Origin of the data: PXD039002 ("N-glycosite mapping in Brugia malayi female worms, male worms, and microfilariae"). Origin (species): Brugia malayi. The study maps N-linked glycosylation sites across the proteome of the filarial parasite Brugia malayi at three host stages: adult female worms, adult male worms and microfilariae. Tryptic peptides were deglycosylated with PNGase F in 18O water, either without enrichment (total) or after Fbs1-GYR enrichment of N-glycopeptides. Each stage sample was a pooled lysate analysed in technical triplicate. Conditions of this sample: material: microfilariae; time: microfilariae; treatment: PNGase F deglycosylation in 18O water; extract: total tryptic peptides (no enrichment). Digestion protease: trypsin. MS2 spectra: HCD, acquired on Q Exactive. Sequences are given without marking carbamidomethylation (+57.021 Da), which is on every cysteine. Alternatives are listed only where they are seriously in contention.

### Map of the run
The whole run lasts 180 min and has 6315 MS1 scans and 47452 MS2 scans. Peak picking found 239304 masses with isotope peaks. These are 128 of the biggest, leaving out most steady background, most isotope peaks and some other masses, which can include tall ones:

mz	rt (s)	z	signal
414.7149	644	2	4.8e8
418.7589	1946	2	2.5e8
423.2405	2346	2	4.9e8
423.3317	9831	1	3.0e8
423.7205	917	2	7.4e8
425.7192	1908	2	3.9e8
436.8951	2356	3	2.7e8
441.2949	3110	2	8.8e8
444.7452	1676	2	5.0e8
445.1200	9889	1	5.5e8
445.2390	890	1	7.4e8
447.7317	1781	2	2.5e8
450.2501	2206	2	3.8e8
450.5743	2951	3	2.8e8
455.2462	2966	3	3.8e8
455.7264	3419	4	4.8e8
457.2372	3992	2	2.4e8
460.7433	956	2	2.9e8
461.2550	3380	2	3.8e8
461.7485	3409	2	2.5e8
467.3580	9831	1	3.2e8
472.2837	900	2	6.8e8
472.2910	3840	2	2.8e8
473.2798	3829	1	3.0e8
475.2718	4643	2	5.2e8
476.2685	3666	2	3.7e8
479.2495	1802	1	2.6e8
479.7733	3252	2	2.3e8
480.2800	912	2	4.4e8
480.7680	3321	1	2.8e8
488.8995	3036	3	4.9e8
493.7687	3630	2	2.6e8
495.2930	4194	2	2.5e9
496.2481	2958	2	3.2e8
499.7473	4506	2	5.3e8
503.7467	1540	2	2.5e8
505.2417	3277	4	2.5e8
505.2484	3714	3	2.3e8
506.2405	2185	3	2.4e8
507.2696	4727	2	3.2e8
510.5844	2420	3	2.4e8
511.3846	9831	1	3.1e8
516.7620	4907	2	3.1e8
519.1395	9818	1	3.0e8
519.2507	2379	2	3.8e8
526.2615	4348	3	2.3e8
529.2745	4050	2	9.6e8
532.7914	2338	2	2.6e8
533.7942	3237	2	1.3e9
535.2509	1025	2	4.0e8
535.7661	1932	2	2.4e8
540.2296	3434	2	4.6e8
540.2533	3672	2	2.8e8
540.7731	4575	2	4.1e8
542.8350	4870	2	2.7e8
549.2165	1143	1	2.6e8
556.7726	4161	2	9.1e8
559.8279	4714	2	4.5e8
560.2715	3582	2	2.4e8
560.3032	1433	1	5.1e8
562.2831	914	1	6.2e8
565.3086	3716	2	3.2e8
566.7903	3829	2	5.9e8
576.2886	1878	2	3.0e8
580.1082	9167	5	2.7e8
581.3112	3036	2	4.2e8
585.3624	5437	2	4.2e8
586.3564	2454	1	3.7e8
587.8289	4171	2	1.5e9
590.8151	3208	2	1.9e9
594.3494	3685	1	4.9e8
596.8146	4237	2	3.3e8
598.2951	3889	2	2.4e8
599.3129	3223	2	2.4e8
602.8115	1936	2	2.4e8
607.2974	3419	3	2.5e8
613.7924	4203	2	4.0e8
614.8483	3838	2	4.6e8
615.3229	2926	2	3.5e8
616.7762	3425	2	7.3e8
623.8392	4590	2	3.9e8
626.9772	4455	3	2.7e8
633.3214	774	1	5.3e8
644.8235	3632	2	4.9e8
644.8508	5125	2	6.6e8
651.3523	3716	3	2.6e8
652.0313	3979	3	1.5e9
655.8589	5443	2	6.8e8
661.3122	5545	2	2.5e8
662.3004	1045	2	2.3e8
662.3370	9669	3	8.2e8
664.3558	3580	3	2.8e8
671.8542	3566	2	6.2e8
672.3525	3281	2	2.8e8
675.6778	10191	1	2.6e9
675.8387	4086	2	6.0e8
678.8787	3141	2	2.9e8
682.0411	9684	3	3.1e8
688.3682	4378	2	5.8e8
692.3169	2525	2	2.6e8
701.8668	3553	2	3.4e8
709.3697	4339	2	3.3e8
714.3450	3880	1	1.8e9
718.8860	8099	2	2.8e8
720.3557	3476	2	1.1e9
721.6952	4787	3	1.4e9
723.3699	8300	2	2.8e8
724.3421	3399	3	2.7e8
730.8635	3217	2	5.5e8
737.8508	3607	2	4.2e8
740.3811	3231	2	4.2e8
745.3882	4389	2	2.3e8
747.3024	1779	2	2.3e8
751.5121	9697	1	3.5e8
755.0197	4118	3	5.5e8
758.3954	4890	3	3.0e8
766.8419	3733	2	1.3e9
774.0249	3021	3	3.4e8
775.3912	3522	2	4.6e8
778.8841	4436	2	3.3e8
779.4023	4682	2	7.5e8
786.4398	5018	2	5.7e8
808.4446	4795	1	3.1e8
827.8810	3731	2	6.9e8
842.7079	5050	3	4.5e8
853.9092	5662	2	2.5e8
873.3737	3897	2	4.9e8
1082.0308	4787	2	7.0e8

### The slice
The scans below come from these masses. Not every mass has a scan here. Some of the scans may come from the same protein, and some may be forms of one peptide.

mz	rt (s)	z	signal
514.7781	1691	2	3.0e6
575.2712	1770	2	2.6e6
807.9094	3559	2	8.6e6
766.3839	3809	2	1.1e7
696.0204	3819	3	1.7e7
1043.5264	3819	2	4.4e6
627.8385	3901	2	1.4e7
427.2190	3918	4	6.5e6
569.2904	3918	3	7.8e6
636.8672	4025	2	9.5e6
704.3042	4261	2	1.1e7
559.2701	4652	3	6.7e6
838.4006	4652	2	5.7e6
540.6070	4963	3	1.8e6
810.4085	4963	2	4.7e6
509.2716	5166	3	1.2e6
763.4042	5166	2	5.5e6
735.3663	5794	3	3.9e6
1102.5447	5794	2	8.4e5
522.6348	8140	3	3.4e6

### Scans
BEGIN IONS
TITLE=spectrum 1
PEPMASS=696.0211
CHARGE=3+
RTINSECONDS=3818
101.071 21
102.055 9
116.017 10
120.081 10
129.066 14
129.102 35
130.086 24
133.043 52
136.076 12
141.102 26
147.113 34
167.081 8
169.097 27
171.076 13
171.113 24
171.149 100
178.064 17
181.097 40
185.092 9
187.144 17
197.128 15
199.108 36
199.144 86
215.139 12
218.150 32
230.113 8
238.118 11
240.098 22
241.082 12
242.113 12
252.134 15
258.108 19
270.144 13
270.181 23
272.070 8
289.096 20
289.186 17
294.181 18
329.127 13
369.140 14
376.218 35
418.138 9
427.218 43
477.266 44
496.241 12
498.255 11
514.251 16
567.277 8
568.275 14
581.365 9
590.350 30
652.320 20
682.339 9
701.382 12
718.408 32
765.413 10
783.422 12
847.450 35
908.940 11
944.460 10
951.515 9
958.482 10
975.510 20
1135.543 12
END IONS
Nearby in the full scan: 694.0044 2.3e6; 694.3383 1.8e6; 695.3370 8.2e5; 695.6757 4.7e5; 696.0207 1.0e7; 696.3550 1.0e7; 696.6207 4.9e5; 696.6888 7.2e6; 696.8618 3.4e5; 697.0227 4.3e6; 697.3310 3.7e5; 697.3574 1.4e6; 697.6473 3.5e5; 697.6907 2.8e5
Possible sequences:
1. VVAPTIDSPACQEQLTSAAK [0.99]
Peak annotations:
101.07: Q immonium
102.06: E immonium
129.10: y1-H2O+
130.09: y1-NH3+
133.04: C(cam) immonium
141.10: internal AP-CO
147.11: y1+
167.08: internal SP-H2O
169.10: internal AP
171.11: internal VA
171.15: a2+
181.10: internal PT-H2O
185.09: internal SP
187.14: internal TI-CO
197.13: internal TI-H2O
199.11: internal PT
199.14: b2+
215.14: internal TI
218.15: y2+
230.11: internal SAA
240.10: internal QE-H2O
252.13: internal APT-H2O
258.11: internal QE
270.14: internal APT
270.18: b3+
289.10: internal CQ
289.19: y3+
329.13: internal PAC
376.22: y4+
418.14: internal CQE
427.22: internal PTID
477.27: y5+
514.25: internal PTIDS
568.28: y10++
581.37: b6+
590.35: y6+
652.32: y12++
701.38: y7-NH3+
718.41: y7+
765.41: b8-H2O+
783.42: b8+
847.45: y8+
908.94: y17++
944.46: y18++
951.52: b10+
958.48: y9-NH3+
975.51: y9+
1135.54: y10+

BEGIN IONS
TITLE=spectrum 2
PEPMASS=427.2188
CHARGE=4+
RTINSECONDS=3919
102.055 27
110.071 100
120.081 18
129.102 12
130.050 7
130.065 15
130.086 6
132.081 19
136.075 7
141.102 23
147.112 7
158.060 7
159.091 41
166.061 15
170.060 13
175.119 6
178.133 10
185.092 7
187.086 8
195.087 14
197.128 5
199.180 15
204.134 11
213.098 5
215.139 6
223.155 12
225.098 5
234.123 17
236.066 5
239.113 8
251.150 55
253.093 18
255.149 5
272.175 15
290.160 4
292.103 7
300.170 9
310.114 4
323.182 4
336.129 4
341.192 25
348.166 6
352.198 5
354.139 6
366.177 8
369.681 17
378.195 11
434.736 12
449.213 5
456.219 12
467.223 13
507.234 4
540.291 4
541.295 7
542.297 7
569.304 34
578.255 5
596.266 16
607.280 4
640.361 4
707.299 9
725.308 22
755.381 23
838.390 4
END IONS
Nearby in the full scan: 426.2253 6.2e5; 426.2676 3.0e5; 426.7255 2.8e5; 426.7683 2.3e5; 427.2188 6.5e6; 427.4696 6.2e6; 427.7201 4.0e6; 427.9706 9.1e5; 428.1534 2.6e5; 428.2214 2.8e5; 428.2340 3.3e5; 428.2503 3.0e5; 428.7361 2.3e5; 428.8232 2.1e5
Possible sequences:
1. LHTDEELLWLDHGK [0.99]
Peak annotations:
102.06: E immonium
110.07: H immonium
129.10: y1-H2O+
130.09: y1-NH3+
147.11: y1+
159.09: W immonium
195.09: internal HG
204.13: y2+
223.16: a2+
225.10: internal DH-CO
239.11: internal HT
251.15: b2+
253.09: internal DH
272.18: internal LW-CO
290.16: y7+++
300.17: internal LW
310.11: internal DHG
323.18: y3-H2O+
336.13: internal HTD-H2O
341.19: y3+
352.20: b3+
354.14: internal HTD
366.18: internal LDH
369.68: y6-NH3++
378.20: y6++
434.74: y7++
449.21: b4-H2O+
456.22: y4+
467.22: b4+
542.30: internal ELLW
569.30: y5+
578.26: b5-H2O+
596.27: b5+
707.30: b6-H2O+
725.31: b6+
755.38: y6+
838.39: b7+

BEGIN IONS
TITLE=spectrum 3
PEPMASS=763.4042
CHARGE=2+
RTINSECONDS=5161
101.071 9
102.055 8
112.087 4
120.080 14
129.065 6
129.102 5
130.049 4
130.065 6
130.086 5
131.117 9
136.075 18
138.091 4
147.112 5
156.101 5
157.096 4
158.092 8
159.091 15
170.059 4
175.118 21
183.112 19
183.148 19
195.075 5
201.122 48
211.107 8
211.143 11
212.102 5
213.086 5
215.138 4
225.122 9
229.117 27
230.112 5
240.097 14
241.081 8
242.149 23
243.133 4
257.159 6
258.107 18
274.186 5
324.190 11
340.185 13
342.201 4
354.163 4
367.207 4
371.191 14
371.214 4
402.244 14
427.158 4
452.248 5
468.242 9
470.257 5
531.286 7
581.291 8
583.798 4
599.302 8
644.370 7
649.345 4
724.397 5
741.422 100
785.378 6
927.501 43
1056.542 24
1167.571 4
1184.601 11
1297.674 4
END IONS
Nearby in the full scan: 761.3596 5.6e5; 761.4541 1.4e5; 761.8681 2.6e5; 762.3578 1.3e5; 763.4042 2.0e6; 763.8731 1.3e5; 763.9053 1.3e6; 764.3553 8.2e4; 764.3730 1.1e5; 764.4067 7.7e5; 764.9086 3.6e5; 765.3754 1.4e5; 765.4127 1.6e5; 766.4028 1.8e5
Possible sequences:
1. EVLQEWPLEQVR [0.99]
Peak annotations:
101.07: Q immonium
102.06: a1+
112.09: R-NH3 immonium
158.09: y1-NH3+
159.09: W immonium
175.12: y1+
183.15: internal PL-CO
201.12: a2+
211.11: b2-H2O+
211.14: internal PL
215.14: internal LE-CO
225.12: internal LE-H2O
229.12: b2+
230.11: internal QE-CO
240.10: internal QE-H2O
242.15: internal LQ
243.13: internal LE
257.16: y2-NH3+
258.11: internal QE
274.19: y2+
324.19: b3-H2O+
340.19: internal PLE
342.20: b3+
371.19: internal LQE
371.21: y6++
402.24: y3+
452.25: b4-H2O+
468.24: internal PLEQ
470.26: b4+
531.29: y4+
581.29: b5-H2O+
583.80: y9-H2O++
599.30: b5+
644.37: y5+
649.35: y10++
724.40: y6-NH3+
741.42: y6+
785.38: b6+
927.50: y7+
1056.54: y8+
1167.57: y9-NH3+
1184.60: y9+
1297.67: y10+

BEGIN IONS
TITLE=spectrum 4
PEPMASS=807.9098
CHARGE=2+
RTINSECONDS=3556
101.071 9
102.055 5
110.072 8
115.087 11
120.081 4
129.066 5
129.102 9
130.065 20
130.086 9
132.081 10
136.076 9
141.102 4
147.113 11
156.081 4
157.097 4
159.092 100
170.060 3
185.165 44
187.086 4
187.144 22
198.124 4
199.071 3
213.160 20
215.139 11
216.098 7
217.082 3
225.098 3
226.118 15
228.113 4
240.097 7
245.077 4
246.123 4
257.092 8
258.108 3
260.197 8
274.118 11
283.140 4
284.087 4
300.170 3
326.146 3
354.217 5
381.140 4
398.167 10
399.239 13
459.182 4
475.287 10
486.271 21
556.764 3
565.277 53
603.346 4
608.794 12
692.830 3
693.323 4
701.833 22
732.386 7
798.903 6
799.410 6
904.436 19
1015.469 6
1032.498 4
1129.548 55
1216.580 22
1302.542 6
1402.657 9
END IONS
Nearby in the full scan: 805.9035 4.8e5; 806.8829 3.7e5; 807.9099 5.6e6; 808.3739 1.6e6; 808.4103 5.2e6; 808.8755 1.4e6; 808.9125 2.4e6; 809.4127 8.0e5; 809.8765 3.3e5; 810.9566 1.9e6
Possible sequences:
1. VIWSPQGDEQSQLK [0.99]
Peak annotations:
101.07: Q immonium
102.06: E immonium
129.10: y1-H2O+
130.09: y1-NH3+
147.11: y1+
159.09: W immonium
185.17: a2+
198.12: internal PQ-CO
213.16: b2+
216.10: internal QS
217.08: internal DE-CO
226.12: internal PQ
240.10: internal EQ-H2O
245.08: internal DE
246.12: internal WS-CO
258.11: internal EQ
260.20: y2+
274.12: internal WS
283.14: internal PQG
300.17: internal IW
398.17: internal PQGD
399.24: b3+
475.29: y4+
486.27: b4+
556.76: y10-NH3++
565.28: y10++
603.35: y5+
608.79: y11++
692.83: y12-H2O++
693.32: y12-NH3++
701.83: y12++
732.39: y6+
798.90: precursor-H2O++
799.41: precursor-H2O++ isotope
904.44: y8+
1015.47: y9-NH3+
1032.50: y9+
1129.55: y10+
1216.58: y11+
1402.66: y12+

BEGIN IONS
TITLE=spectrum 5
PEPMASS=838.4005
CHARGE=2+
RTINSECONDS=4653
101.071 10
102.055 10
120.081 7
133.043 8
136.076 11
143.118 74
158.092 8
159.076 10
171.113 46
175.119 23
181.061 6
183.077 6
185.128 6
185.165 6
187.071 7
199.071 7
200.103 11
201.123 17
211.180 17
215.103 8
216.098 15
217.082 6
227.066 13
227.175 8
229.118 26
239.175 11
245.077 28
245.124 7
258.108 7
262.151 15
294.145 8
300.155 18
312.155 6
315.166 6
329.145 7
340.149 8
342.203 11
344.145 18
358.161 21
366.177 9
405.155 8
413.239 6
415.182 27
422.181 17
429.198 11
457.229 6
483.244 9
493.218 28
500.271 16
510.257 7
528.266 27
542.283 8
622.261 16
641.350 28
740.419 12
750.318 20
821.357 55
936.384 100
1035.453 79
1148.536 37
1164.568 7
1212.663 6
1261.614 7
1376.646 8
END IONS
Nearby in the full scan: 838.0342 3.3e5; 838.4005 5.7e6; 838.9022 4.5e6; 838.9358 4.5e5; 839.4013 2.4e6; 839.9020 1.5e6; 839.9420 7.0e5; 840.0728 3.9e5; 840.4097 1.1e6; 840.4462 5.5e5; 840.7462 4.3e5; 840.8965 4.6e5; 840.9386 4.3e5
Possible sequences:
1. AVEDLLVDAQEACSR [0.99]
Peak annotations:
101.07: Q immonium
102.06: E immonium
133.04: C(cam) immonium
143.12: a2+
158.09: y1-NH3+
159.08: internal DA-CO
171.11: b2+
175.12: y1+
187.07: internal DA
200.10: internal AQ
201.12: internal VE-CO
215.10: internal VD
217.08: internal ED-CO
227.07: internal ED-H2O
227.18: internal LL
229.12: internal VE
245.08: internal ED
245.12: y2-NH3+
258.11: internal QE
262.15: y2+
300.16: b3+
329.15: internal AQE
340.15: internal EDL-H2O
342.20: internal DLL
344.15: internal VED
358.16: internal EDL
405.16: y3-NH3+
415.18: b4+
422.18: y3+
457.23: internal VEDL
493.22: y4+
500.27: a5+
510.26: b5-H2O+
528.27: b5+
622.26: y5+
641.35: b6+
740.42: b7+
750.32: y6+
821.36: y7+
936.38: y8+
1035.45: y9+
1148.54: y10+
1261.61: y11+
1376.65: y12+

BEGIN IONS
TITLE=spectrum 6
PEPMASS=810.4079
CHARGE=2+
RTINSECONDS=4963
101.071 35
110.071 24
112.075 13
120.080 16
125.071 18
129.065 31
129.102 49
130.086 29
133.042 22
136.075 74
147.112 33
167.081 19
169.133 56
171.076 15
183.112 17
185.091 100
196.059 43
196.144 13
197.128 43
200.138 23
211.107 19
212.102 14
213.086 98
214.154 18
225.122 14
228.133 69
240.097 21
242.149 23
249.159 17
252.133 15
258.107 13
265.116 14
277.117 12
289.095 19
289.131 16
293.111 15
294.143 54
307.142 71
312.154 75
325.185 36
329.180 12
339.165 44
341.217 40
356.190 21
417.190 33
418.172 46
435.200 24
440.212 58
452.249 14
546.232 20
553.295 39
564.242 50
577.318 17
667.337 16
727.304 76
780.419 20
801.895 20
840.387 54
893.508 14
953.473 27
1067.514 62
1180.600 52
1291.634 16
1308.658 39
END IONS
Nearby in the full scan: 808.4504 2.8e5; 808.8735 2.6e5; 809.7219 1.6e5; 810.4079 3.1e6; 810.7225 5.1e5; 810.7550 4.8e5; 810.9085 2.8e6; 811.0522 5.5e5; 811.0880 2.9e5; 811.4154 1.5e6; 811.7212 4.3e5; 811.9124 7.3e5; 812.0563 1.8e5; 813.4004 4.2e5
Possible sequences:
1. DPVQLNLLYEQCK [0.99]
Peak annotations:
101.07: Q immonium
129.10: y1-H2O+
130.09: y1-NH3+
133.04: C(cam) immonium
136.08: Y immonium
147.11: y1+
169.13: internal PV-CO
185.09: a2+
197.13: internal PV
200.14: internal VQ-CO
213.09: b2+
214.15: internal QL-CO
228.13: internal VQ
240.10: internal EQ-H2O
242.15: internal QL
258.11: internal EQ
265.12: internal YE-CO
289.10: internal QC
289.13: y2-H2O+
293.11: internal YE
294.14: b3-H2O+
307.14: y2+
312.15: b3+
325.19: internal PVQ
341.22: internal VQL
356.19: internal QLN
417.19: y3-H2O+
418.17: y3-NH3+
435.20: y3+
440.21: b4+
546.23: y4-H2O+
553.30: b5+
564.24: y4+
667.34: b6+
727.30: y5+
780.42: b7+
801.90: precursor-NH3++
840.39: y6+
893.51: b8+
953.47: y7+
1067.51: y8+
1180.60: y9+
1291.63: y10-NH3+
1308.66: y10+

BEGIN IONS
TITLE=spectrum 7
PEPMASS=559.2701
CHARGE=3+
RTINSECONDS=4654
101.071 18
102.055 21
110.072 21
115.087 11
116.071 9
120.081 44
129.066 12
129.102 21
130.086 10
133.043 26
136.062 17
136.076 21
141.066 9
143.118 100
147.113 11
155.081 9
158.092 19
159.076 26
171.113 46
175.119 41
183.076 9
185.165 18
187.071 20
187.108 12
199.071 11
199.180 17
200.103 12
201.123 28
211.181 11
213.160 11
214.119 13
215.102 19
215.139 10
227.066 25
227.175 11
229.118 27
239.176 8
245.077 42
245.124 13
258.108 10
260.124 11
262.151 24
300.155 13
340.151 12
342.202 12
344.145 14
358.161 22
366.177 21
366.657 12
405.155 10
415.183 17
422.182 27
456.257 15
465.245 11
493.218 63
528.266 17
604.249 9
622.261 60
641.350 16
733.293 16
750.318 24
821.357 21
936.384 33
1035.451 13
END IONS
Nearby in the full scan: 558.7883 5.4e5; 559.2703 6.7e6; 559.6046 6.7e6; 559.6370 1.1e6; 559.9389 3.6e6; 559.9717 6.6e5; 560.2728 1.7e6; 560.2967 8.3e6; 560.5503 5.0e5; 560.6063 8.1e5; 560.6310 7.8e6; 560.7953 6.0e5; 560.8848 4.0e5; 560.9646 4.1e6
The same neutral mass as scan 5, at another charge and at about the same time. Recurring here: that scan's y2+, y3+, y4+, y5+, y6+, y7+, y8+ and y9+.
Possible sequences:
1. AVEDLLVDAQEACSR [0.99]
Peak annotations:
101.07: Q immonium
102.06: E immonium
133.04: C(cam) immonium
143.12: a2+
158.09: y1-NH3+
159.08: internal DA-CO
171.11: b2+
175.12: y1+
185.17: internal LV-CO
187.07: internal DA
187.11: internal VD-CO
199.18: internal LL-CO
200.10: internal AQ
201.12: internal VE-CO
213.16: internal LV
215.10: internal VD
227.07: internal ED-H2O
227.18: internal LL
229.12: internal VE
245.08: internal ED
245.12: y2-NH3+
258.11: internal QE
262.15: y2+
300.16: b3+
340.15: internal EDL-H2O
342.20: internal DLL
344.15: internal VED
358.16: internal EDL
366.66: y6-H2O++
405.16: y3-NH3+
415.18: b4+
422.18: y3+
493.22: y4+
528.27: b5+
604.25: y5-H2O+
622.26: y5+
641.35: b6+
733.29: y6-NH3+
750.32: y6+
821.36: y7+
936.38: y8+
1035.45: y9+

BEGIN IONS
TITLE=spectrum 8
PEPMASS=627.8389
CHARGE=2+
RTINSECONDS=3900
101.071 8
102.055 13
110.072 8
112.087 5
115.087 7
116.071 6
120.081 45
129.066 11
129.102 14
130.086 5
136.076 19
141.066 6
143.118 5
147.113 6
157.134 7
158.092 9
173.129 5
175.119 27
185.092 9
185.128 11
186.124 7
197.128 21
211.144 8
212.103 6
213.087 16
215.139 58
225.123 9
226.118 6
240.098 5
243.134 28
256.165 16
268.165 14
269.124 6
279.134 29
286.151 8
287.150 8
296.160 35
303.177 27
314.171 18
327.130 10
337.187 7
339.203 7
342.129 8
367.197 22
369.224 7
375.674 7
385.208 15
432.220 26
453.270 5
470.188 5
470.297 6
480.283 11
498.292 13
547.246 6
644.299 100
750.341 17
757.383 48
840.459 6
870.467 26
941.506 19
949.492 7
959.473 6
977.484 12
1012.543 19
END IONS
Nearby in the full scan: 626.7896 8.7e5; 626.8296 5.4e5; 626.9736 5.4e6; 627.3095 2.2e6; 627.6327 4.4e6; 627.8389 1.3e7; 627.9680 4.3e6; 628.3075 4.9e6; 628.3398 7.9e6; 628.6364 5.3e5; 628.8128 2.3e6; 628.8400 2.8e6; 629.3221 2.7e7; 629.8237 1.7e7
Possible sequences:
1. ELAALLPDEQR [0.99]
Peak annotations:
101.07: Q immonium
102.06: a1+
112.09: R-NH3 immonium
157.13: internal LA-CO
158.09: y1-NH3+
175.12: y1+
185.09: internal PD-CO
185.13: internal LA
211.14: internal LP
213.09: internal PD
215.14: a2+
225.12: b2-H2O+
243.13: b2+
256.17: internal LAA
286.15: y2-NH3+
296.16: b3-H2O+
303.18: y2+
314.17: b3+
342.13: internal PDE
367.20: b4-H2O+
385.21: b4+
432.22: y3+
470.19: internal PDEQ
470.30: a5+
480.28: b5-H2O+
498.29: b5+
547.25: y4+
644.30: y5+
757.38: y6+
870.47: y7+
941.51: y8+
1012.54: y9+

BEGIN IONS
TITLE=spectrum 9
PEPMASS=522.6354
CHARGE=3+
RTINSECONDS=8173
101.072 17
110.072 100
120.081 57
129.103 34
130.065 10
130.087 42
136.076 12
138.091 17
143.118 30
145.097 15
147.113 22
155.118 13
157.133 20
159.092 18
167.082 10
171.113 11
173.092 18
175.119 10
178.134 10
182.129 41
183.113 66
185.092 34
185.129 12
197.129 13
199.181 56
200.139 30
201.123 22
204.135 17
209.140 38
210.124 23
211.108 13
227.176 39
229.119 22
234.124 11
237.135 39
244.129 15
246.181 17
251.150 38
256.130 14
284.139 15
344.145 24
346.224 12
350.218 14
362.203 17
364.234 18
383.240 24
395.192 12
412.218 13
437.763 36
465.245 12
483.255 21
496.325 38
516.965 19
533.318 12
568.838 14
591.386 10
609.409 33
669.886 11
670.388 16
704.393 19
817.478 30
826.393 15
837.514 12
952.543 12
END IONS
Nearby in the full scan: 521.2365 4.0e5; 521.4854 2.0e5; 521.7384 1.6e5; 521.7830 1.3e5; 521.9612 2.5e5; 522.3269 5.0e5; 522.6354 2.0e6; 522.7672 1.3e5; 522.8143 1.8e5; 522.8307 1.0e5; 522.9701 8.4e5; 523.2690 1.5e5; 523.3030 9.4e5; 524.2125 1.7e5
Possible sequences:
1. QVTTALDDLLLHVK [0.99]
Peak annotations:
101.07: a1+
110.07: H immonium
129.10: y1-H2O+
130.09: y1-NH3+
147.11: y1+
200.14: a2+
210.12: b2-H2O+
211.11: b2-NH3+
246.18: y2+
344.15: internal LDD
350.22: internal LHV
364.23: internal LLH
383.24: y3+
412.22: b4-H2O+
483.26: b5-H2O+
496.33: y4+
516.97: precursor-NH3+++
533.32: y9++
568.84: y10++
609.41: y5+
669.89: y12++
670.39: y12++ isotope
826.39: b8-H2O+
837.51: y7+
952.54: y8+

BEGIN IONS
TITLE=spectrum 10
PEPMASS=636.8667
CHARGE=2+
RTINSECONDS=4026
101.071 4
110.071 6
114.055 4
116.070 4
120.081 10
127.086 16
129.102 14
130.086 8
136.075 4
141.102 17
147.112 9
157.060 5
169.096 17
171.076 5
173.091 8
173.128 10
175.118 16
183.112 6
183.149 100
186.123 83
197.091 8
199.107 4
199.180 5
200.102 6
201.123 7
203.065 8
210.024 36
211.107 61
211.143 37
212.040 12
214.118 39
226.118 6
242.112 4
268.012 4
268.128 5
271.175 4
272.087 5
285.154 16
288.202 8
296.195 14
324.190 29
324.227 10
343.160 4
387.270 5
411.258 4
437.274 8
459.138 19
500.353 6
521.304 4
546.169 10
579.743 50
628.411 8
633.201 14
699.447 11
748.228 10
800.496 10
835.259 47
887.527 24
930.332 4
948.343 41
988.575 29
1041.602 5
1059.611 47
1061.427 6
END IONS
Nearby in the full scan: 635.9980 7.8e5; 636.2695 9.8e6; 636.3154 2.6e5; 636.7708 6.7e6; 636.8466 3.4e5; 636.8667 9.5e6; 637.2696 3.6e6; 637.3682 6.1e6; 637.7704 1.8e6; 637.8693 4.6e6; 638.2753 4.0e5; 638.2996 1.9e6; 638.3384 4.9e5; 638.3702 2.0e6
Possible sequences:
1. NVATSTAQLVLR [0.99]
Peak annotations:
101.07: Q immonium
175.12: y1+
186.12: a2+
197.09: b2-NH3+
214.12: b2+
268.13: b3-NH3+
271.18: y2-NH3+
285.15: b3+
288.20: y2+
387.27: y3+
500.35: y4+
521.30: y10-H2O++
628.41: y5+
699.45: y6+
800.50: y7+
887.53: y8+
988.58: y9+
1041.60: y10-H2O+
1059.61: y10+

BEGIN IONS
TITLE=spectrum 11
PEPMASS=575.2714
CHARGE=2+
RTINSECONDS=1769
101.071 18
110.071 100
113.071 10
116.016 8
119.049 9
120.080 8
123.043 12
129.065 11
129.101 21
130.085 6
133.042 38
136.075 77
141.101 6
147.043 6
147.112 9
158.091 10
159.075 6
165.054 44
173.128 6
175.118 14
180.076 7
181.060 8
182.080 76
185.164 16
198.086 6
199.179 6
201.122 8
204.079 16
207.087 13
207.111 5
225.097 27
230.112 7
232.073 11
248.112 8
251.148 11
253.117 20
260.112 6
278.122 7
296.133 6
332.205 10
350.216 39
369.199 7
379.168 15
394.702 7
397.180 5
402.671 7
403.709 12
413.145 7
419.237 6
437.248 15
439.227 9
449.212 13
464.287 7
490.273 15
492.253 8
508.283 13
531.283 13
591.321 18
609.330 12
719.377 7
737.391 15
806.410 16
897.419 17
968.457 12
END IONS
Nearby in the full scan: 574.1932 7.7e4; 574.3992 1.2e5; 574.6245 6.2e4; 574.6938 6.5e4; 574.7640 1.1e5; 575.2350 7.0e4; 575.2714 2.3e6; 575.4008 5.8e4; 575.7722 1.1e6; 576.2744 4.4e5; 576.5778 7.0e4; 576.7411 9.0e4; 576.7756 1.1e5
Possible sequences:
1. VIHSATQCAY [0.99]
Peak annotations:
101.07: Q immonium
110.07: H immonium
133.04: C(cam) immonium
136.08: Y immonium
159.08: internal SA
182.08: y1+
185.16: a2+
204.08: internal CA-CO
207.09: internal HS-H2O
225.10: internal HS
230.11: internal TQ
232.07: internal CA
251.15: internal IH
253.12: y2+
278.12: internal HSA-H2O
296.13: internal HSA
332.21: b3-H2O+
350.22: b3+
369.20: b7++
397.18: internal HSAT
413.15: y3+
419.24: b4-H2O+
437.25: b4+
449.21: b8++
490.27: b5-H2O+
508.28: b5+
591.32: b6-H2O+
609.33: b6+
719.38: b7-H2O+
737.39: b7+
897.42: b8+
968.46: b9+

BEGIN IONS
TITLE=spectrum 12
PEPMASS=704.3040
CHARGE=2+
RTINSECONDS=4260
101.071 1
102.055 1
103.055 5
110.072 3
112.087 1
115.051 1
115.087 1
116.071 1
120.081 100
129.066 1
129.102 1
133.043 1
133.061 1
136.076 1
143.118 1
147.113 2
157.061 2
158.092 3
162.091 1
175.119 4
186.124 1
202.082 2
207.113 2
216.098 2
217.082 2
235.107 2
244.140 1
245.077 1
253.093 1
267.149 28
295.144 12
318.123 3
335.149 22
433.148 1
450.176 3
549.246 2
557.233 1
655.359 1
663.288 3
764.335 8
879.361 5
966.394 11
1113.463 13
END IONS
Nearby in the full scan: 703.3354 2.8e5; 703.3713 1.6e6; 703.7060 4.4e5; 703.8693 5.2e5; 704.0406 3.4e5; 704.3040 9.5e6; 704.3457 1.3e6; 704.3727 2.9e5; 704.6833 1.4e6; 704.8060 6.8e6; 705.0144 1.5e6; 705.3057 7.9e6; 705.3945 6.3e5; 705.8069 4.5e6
Possible sequences:
1. FFFSDTNVDCR [0.99]
Peak annotations:
112.09: R-NH3 immonium
120.08: F immonium
133.04: C(cam) immonium
158.09: y1-NH3+
175.12: y1+
207.11: internal FS-CO
216.10: internal TN
217.08: internal DT
235.11: internal FS
267.15: a2+
295.14: b2+
318.12: y2-NH3+
335.15: y2+
433.15: y3-NH3+
450.18: y3+
549.25: y4+
557.23: y9++
663.29: y5+
764.34: y6+
879.36: y7+
966.39: y8+
1113.46: y9+

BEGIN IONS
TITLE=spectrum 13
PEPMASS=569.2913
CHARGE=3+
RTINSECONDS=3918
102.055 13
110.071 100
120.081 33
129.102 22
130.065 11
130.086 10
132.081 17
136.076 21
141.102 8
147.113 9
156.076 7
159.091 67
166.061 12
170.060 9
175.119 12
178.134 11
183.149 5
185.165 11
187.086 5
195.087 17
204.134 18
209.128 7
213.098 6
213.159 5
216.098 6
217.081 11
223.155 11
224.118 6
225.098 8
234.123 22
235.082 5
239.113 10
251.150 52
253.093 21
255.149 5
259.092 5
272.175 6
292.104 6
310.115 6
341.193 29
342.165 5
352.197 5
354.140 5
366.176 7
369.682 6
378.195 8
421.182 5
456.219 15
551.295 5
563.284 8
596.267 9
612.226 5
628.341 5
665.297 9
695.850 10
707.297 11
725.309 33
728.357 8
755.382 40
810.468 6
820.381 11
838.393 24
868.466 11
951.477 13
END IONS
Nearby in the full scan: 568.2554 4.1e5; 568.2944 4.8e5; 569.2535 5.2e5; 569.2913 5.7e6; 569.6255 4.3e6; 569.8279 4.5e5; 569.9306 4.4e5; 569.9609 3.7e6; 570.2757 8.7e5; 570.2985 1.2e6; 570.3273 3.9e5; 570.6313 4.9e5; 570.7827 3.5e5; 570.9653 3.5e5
Same neutral mass as scan 2, in a different charge state and at about the same time. Shared peaks include scan 2's b6+, b7+, y1+, y2+, y3+, y4+, y6+ and y6++.
Possible sequences:
1. LHTDEELLWLDHGK [0.99]
Peak annotations:
102.06: E immonium
110.07: H immonium
129.10: y1-H2O+
130.09: y1-NH3+
147.11: y1+
159.09: W immonium
195.09: internal HG
204.13: y2+
217.08: internal TD
223.16: a2+
225.10: internal DH-CO
239.11: internal HT
251.15: b2+
253.09: internal DH
259.09: internal EE
310.12: internal DHG
341.19: y3+
352.20: b3+
354.14: internal HTD
366.18: internal LDH
369.68: y6-NH3++
378.20: y6++
456.22: y4+
551.30: y5-H2O+
563.28: precursor-H2O+++
596.27: b5+
707.30: b6-H2O+
725.31: b6+
728.36: y12++
755.38: y6+
820.38: b7-H2O+
838.39: b7+
868.47: y7+
951.48: b8+

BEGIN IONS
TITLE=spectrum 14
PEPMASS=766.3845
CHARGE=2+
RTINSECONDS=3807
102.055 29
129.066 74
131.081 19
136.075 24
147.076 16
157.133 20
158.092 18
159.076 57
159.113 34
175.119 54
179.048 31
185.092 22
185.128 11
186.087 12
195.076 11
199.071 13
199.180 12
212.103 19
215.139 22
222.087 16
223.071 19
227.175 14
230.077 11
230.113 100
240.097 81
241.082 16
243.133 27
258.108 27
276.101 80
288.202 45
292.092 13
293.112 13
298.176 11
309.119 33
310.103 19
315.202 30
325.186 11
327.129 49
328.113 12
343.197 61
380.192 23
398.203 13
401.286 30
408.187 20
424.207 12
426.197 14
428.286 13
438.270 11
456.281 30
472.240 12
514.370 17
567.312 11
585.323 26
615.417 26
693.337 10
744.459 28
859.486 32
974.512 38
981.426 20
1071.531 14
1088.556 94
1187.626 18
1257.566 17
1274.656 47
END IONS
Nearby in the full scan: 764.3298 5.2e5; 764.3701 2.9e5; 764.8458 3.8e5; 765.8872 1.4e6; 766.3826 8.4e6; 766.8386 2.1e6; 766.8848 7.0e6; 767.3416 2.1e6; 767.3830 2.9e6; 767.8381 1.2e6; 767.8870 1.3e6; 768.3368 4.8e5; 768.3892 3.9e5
Possible sequences:
1. EQSVNDDETLILR [0.99]
Peak annotations:
102.06: a1+
158.09: y1-NH3+
175.12: y1+
199.18: internal LI-CO
215.14: internal TL
227.18: internal LI
230.08: internal ND
230.11: a2+
240.10: b2-H2O+
241.08: b2-NH3+
258.11: b2+
288.20: y2+
327.13: b3-H2O+
328.11: b3-NH3+
401.29: y3+
426.20: b4-H2O+
514.37: y4+
615.42: y5+
744.46: y6+
859.49: y7+
974.51: y8+
1071.53: y9-NH3+
1088.56: y9+
1187.63: y10+
1274.66: y11+

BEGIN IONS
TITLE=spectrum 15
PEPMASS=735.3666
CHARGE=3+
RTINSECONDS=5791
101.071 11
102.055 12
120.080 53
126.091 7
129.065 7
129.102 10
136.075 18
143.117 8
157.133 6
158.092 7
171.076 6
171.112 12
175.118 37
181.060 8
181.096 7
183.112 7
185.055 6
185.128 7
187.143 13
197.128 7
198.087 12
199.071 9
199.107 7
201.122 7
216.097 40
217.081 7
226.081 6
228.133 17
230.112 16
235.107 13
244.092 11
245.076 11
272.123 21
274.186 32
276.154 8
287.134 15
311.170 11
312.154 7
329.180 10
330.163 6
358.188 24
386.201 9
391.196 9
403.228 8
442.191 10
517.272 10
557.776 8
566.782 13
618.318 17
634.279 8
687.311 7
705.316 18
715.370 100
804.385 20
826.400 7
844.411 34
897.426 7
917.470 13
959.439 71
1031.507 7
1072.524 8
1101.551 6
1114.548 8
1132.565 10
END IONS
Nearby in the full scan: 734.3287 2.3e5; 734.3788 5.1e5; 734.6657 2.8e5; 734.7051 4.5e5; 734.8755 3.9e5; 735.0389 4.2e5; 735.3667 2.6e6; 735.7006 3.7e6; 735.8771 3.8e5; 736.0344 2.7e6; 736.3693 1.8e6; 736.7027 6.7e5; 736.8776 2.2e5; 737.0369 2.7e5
Possible sequences:
1. VGDFSQAVINTLDEPTNEVR [0.99]
Peak annotations:
101.07: Q immonium
102.06: E immonium
120.08: F immonium
129.10: a2+
143.12: internal AV-CO
158.09: y1-NH3+
171.11: internal AV
175.12: y1+
181.10: internal PT-H2O
198.09: internal SQ-H2O
199.11: internal PT
216.10: internal SQ
217.08: internal DE-CO
226.08: internal NE-H2O
228.13: internal IN
235.11: internal FS
244.09: internal NE
245.08: internal DE
272.12: b3+
274.19: y2+
287.13: internal SQA
311.17: internal INT-H2O
312.15: internal TLD-H2O
329.18: internal INT
330.16: internal TLD
358.19: y6++
386.20: y3-NH3+
403.23: y3+
442.19: internal EPTN
517.27: y4+
618.32: y5+
634.28: b6+
687.31: b7-H2O+
705.32: b7+
715.37: y6+
804.39: b8+
826.40: y7-H2O+
844.41: y7+
917.47: b9+
959.44: y8+
1031.51: b10+
1072.52: y9+
1114.55: b11-H2O+
1132.57: b11+

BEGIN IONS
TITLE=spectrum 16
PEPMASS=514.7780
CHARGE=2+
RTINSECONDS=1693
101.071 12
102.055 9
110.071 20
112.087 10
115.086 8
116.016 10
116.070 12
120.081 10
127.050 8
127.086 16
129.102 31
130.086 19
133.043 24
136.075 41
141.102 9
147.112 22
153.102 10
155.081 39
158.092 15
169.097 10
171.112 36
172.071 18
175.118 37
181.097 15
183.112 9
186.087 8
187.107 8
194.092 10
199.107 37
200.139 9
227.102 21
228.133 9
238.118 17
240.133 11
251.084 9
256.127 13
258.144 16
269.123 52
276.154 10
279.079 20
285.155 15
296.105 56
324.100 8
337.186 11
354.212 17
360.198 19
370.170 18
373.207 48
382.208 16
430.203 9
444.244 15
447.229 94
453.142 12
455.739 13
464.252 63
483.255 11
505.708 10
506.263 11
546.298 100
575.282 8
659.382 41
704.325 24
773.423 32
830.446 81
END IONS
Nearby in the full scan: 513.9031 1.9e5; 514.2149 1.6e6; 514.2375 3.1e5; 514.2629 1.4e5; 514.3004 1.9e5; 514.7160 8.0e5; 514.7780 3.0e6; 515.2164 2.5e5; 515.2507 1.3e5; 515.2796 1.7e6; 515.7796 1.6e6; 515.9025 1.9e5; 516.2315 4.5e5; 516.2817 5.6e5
Possible sequences:
1. TPGNLVSGQR [0.99]
Peak annotations:
101.07: Q immonium
112.09: R-NH3 immonium
127.09: internal PG-CO
155.08: internal PG
158.09: y1-NH3+
169.10: internal VS-H2O
171.11: a2+
172.07: internal GN
175.12: y1+
181.10: b2-H2O+
186.09: internal GQ
187.11: internal VS
199.11: b2+
228.13: a3+
238.12: b3-H2O+
256.13: b3+
269.12: internal PGN
285.16: internal GNL
360.20: y3+
370.17: b4+
382.21: internal PGNL
430.20: y4-NH3+
447.23: y4+
455.74: y9-NH3++
464.25: y9++
483.26: b5+
506.26: precursor-NH3++
546.30: y5+
659.38: y6+
773.42: y7+
830.45: y8+

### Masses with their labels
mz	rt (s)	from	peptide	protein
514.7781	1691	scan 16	TPGNLVSGQR	bma-tln-1
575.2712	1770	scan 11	VIHSATQCAY	bma-tln-1
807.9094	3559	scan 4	VIWSPQGDEQSQLK	bma-tln-1
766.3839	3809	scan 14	EQSVNDDETLILR	bma-tln-1
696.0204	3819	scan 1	VVAPTIDSPACQEQLTSAAK	bma-tln-1
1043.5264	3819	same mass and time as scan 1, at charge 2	VVAPTIDSPACQEQLTSAAK	bma-tln-1
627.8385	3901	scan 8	ELAALLPDEQR	bma-tln-1
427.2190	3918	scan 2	LHTDEELLWLDHGK	bma-tln-1
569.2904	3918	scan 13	LHTDEELLWLDHGK	bma-tln-1
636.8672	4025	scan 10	NVATSTAQLVLR	bma-tln-1
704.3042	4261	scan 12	FFFSDTNVDCR	bma-tln-1
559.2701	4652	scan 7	AVEDLLVDAQEACSR	bma-tln-1
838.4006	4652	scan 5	AVEDLLVDAQEACSR	bma-tln-1
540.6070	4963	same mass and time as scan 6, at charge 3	DPVQLNLLYEQCK	bma-tln-1
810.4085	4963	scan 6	DPVQLNLLYEQCK	bma-tln-1
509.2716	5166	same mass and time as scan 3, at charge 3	EVLQEWPLEQVR	bma-tln-1
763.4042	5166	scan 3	EVLQEWPLEQVR	bma-tln-1
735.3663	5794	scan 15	VGDFSQAVINTLDEPTNEVR	bma-tln-1
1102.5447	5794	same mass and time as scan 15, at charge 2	VGDFSQAVINTLDEPTNEVR	bma-tln-1
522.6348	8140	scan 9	QVTTALDDLLLHVK	bma-tln-1

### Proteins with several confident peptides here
- Scans 1, 2, 3, 4, 5, 6, 7, 8, 9, 10, 11, 12, 13, 14, 15 and 16: 14 peptides of BMA-TLN-1, isoform a (bma-tln-1, A0A0J9Y905). These scans cover residues 8-21, 183-196, 200-212, 215-238, 365-376, 474-483, 620-630, 670-689, 701-712, 729-738, 749-768, 773-787 and 805-818 of its 2542 residues.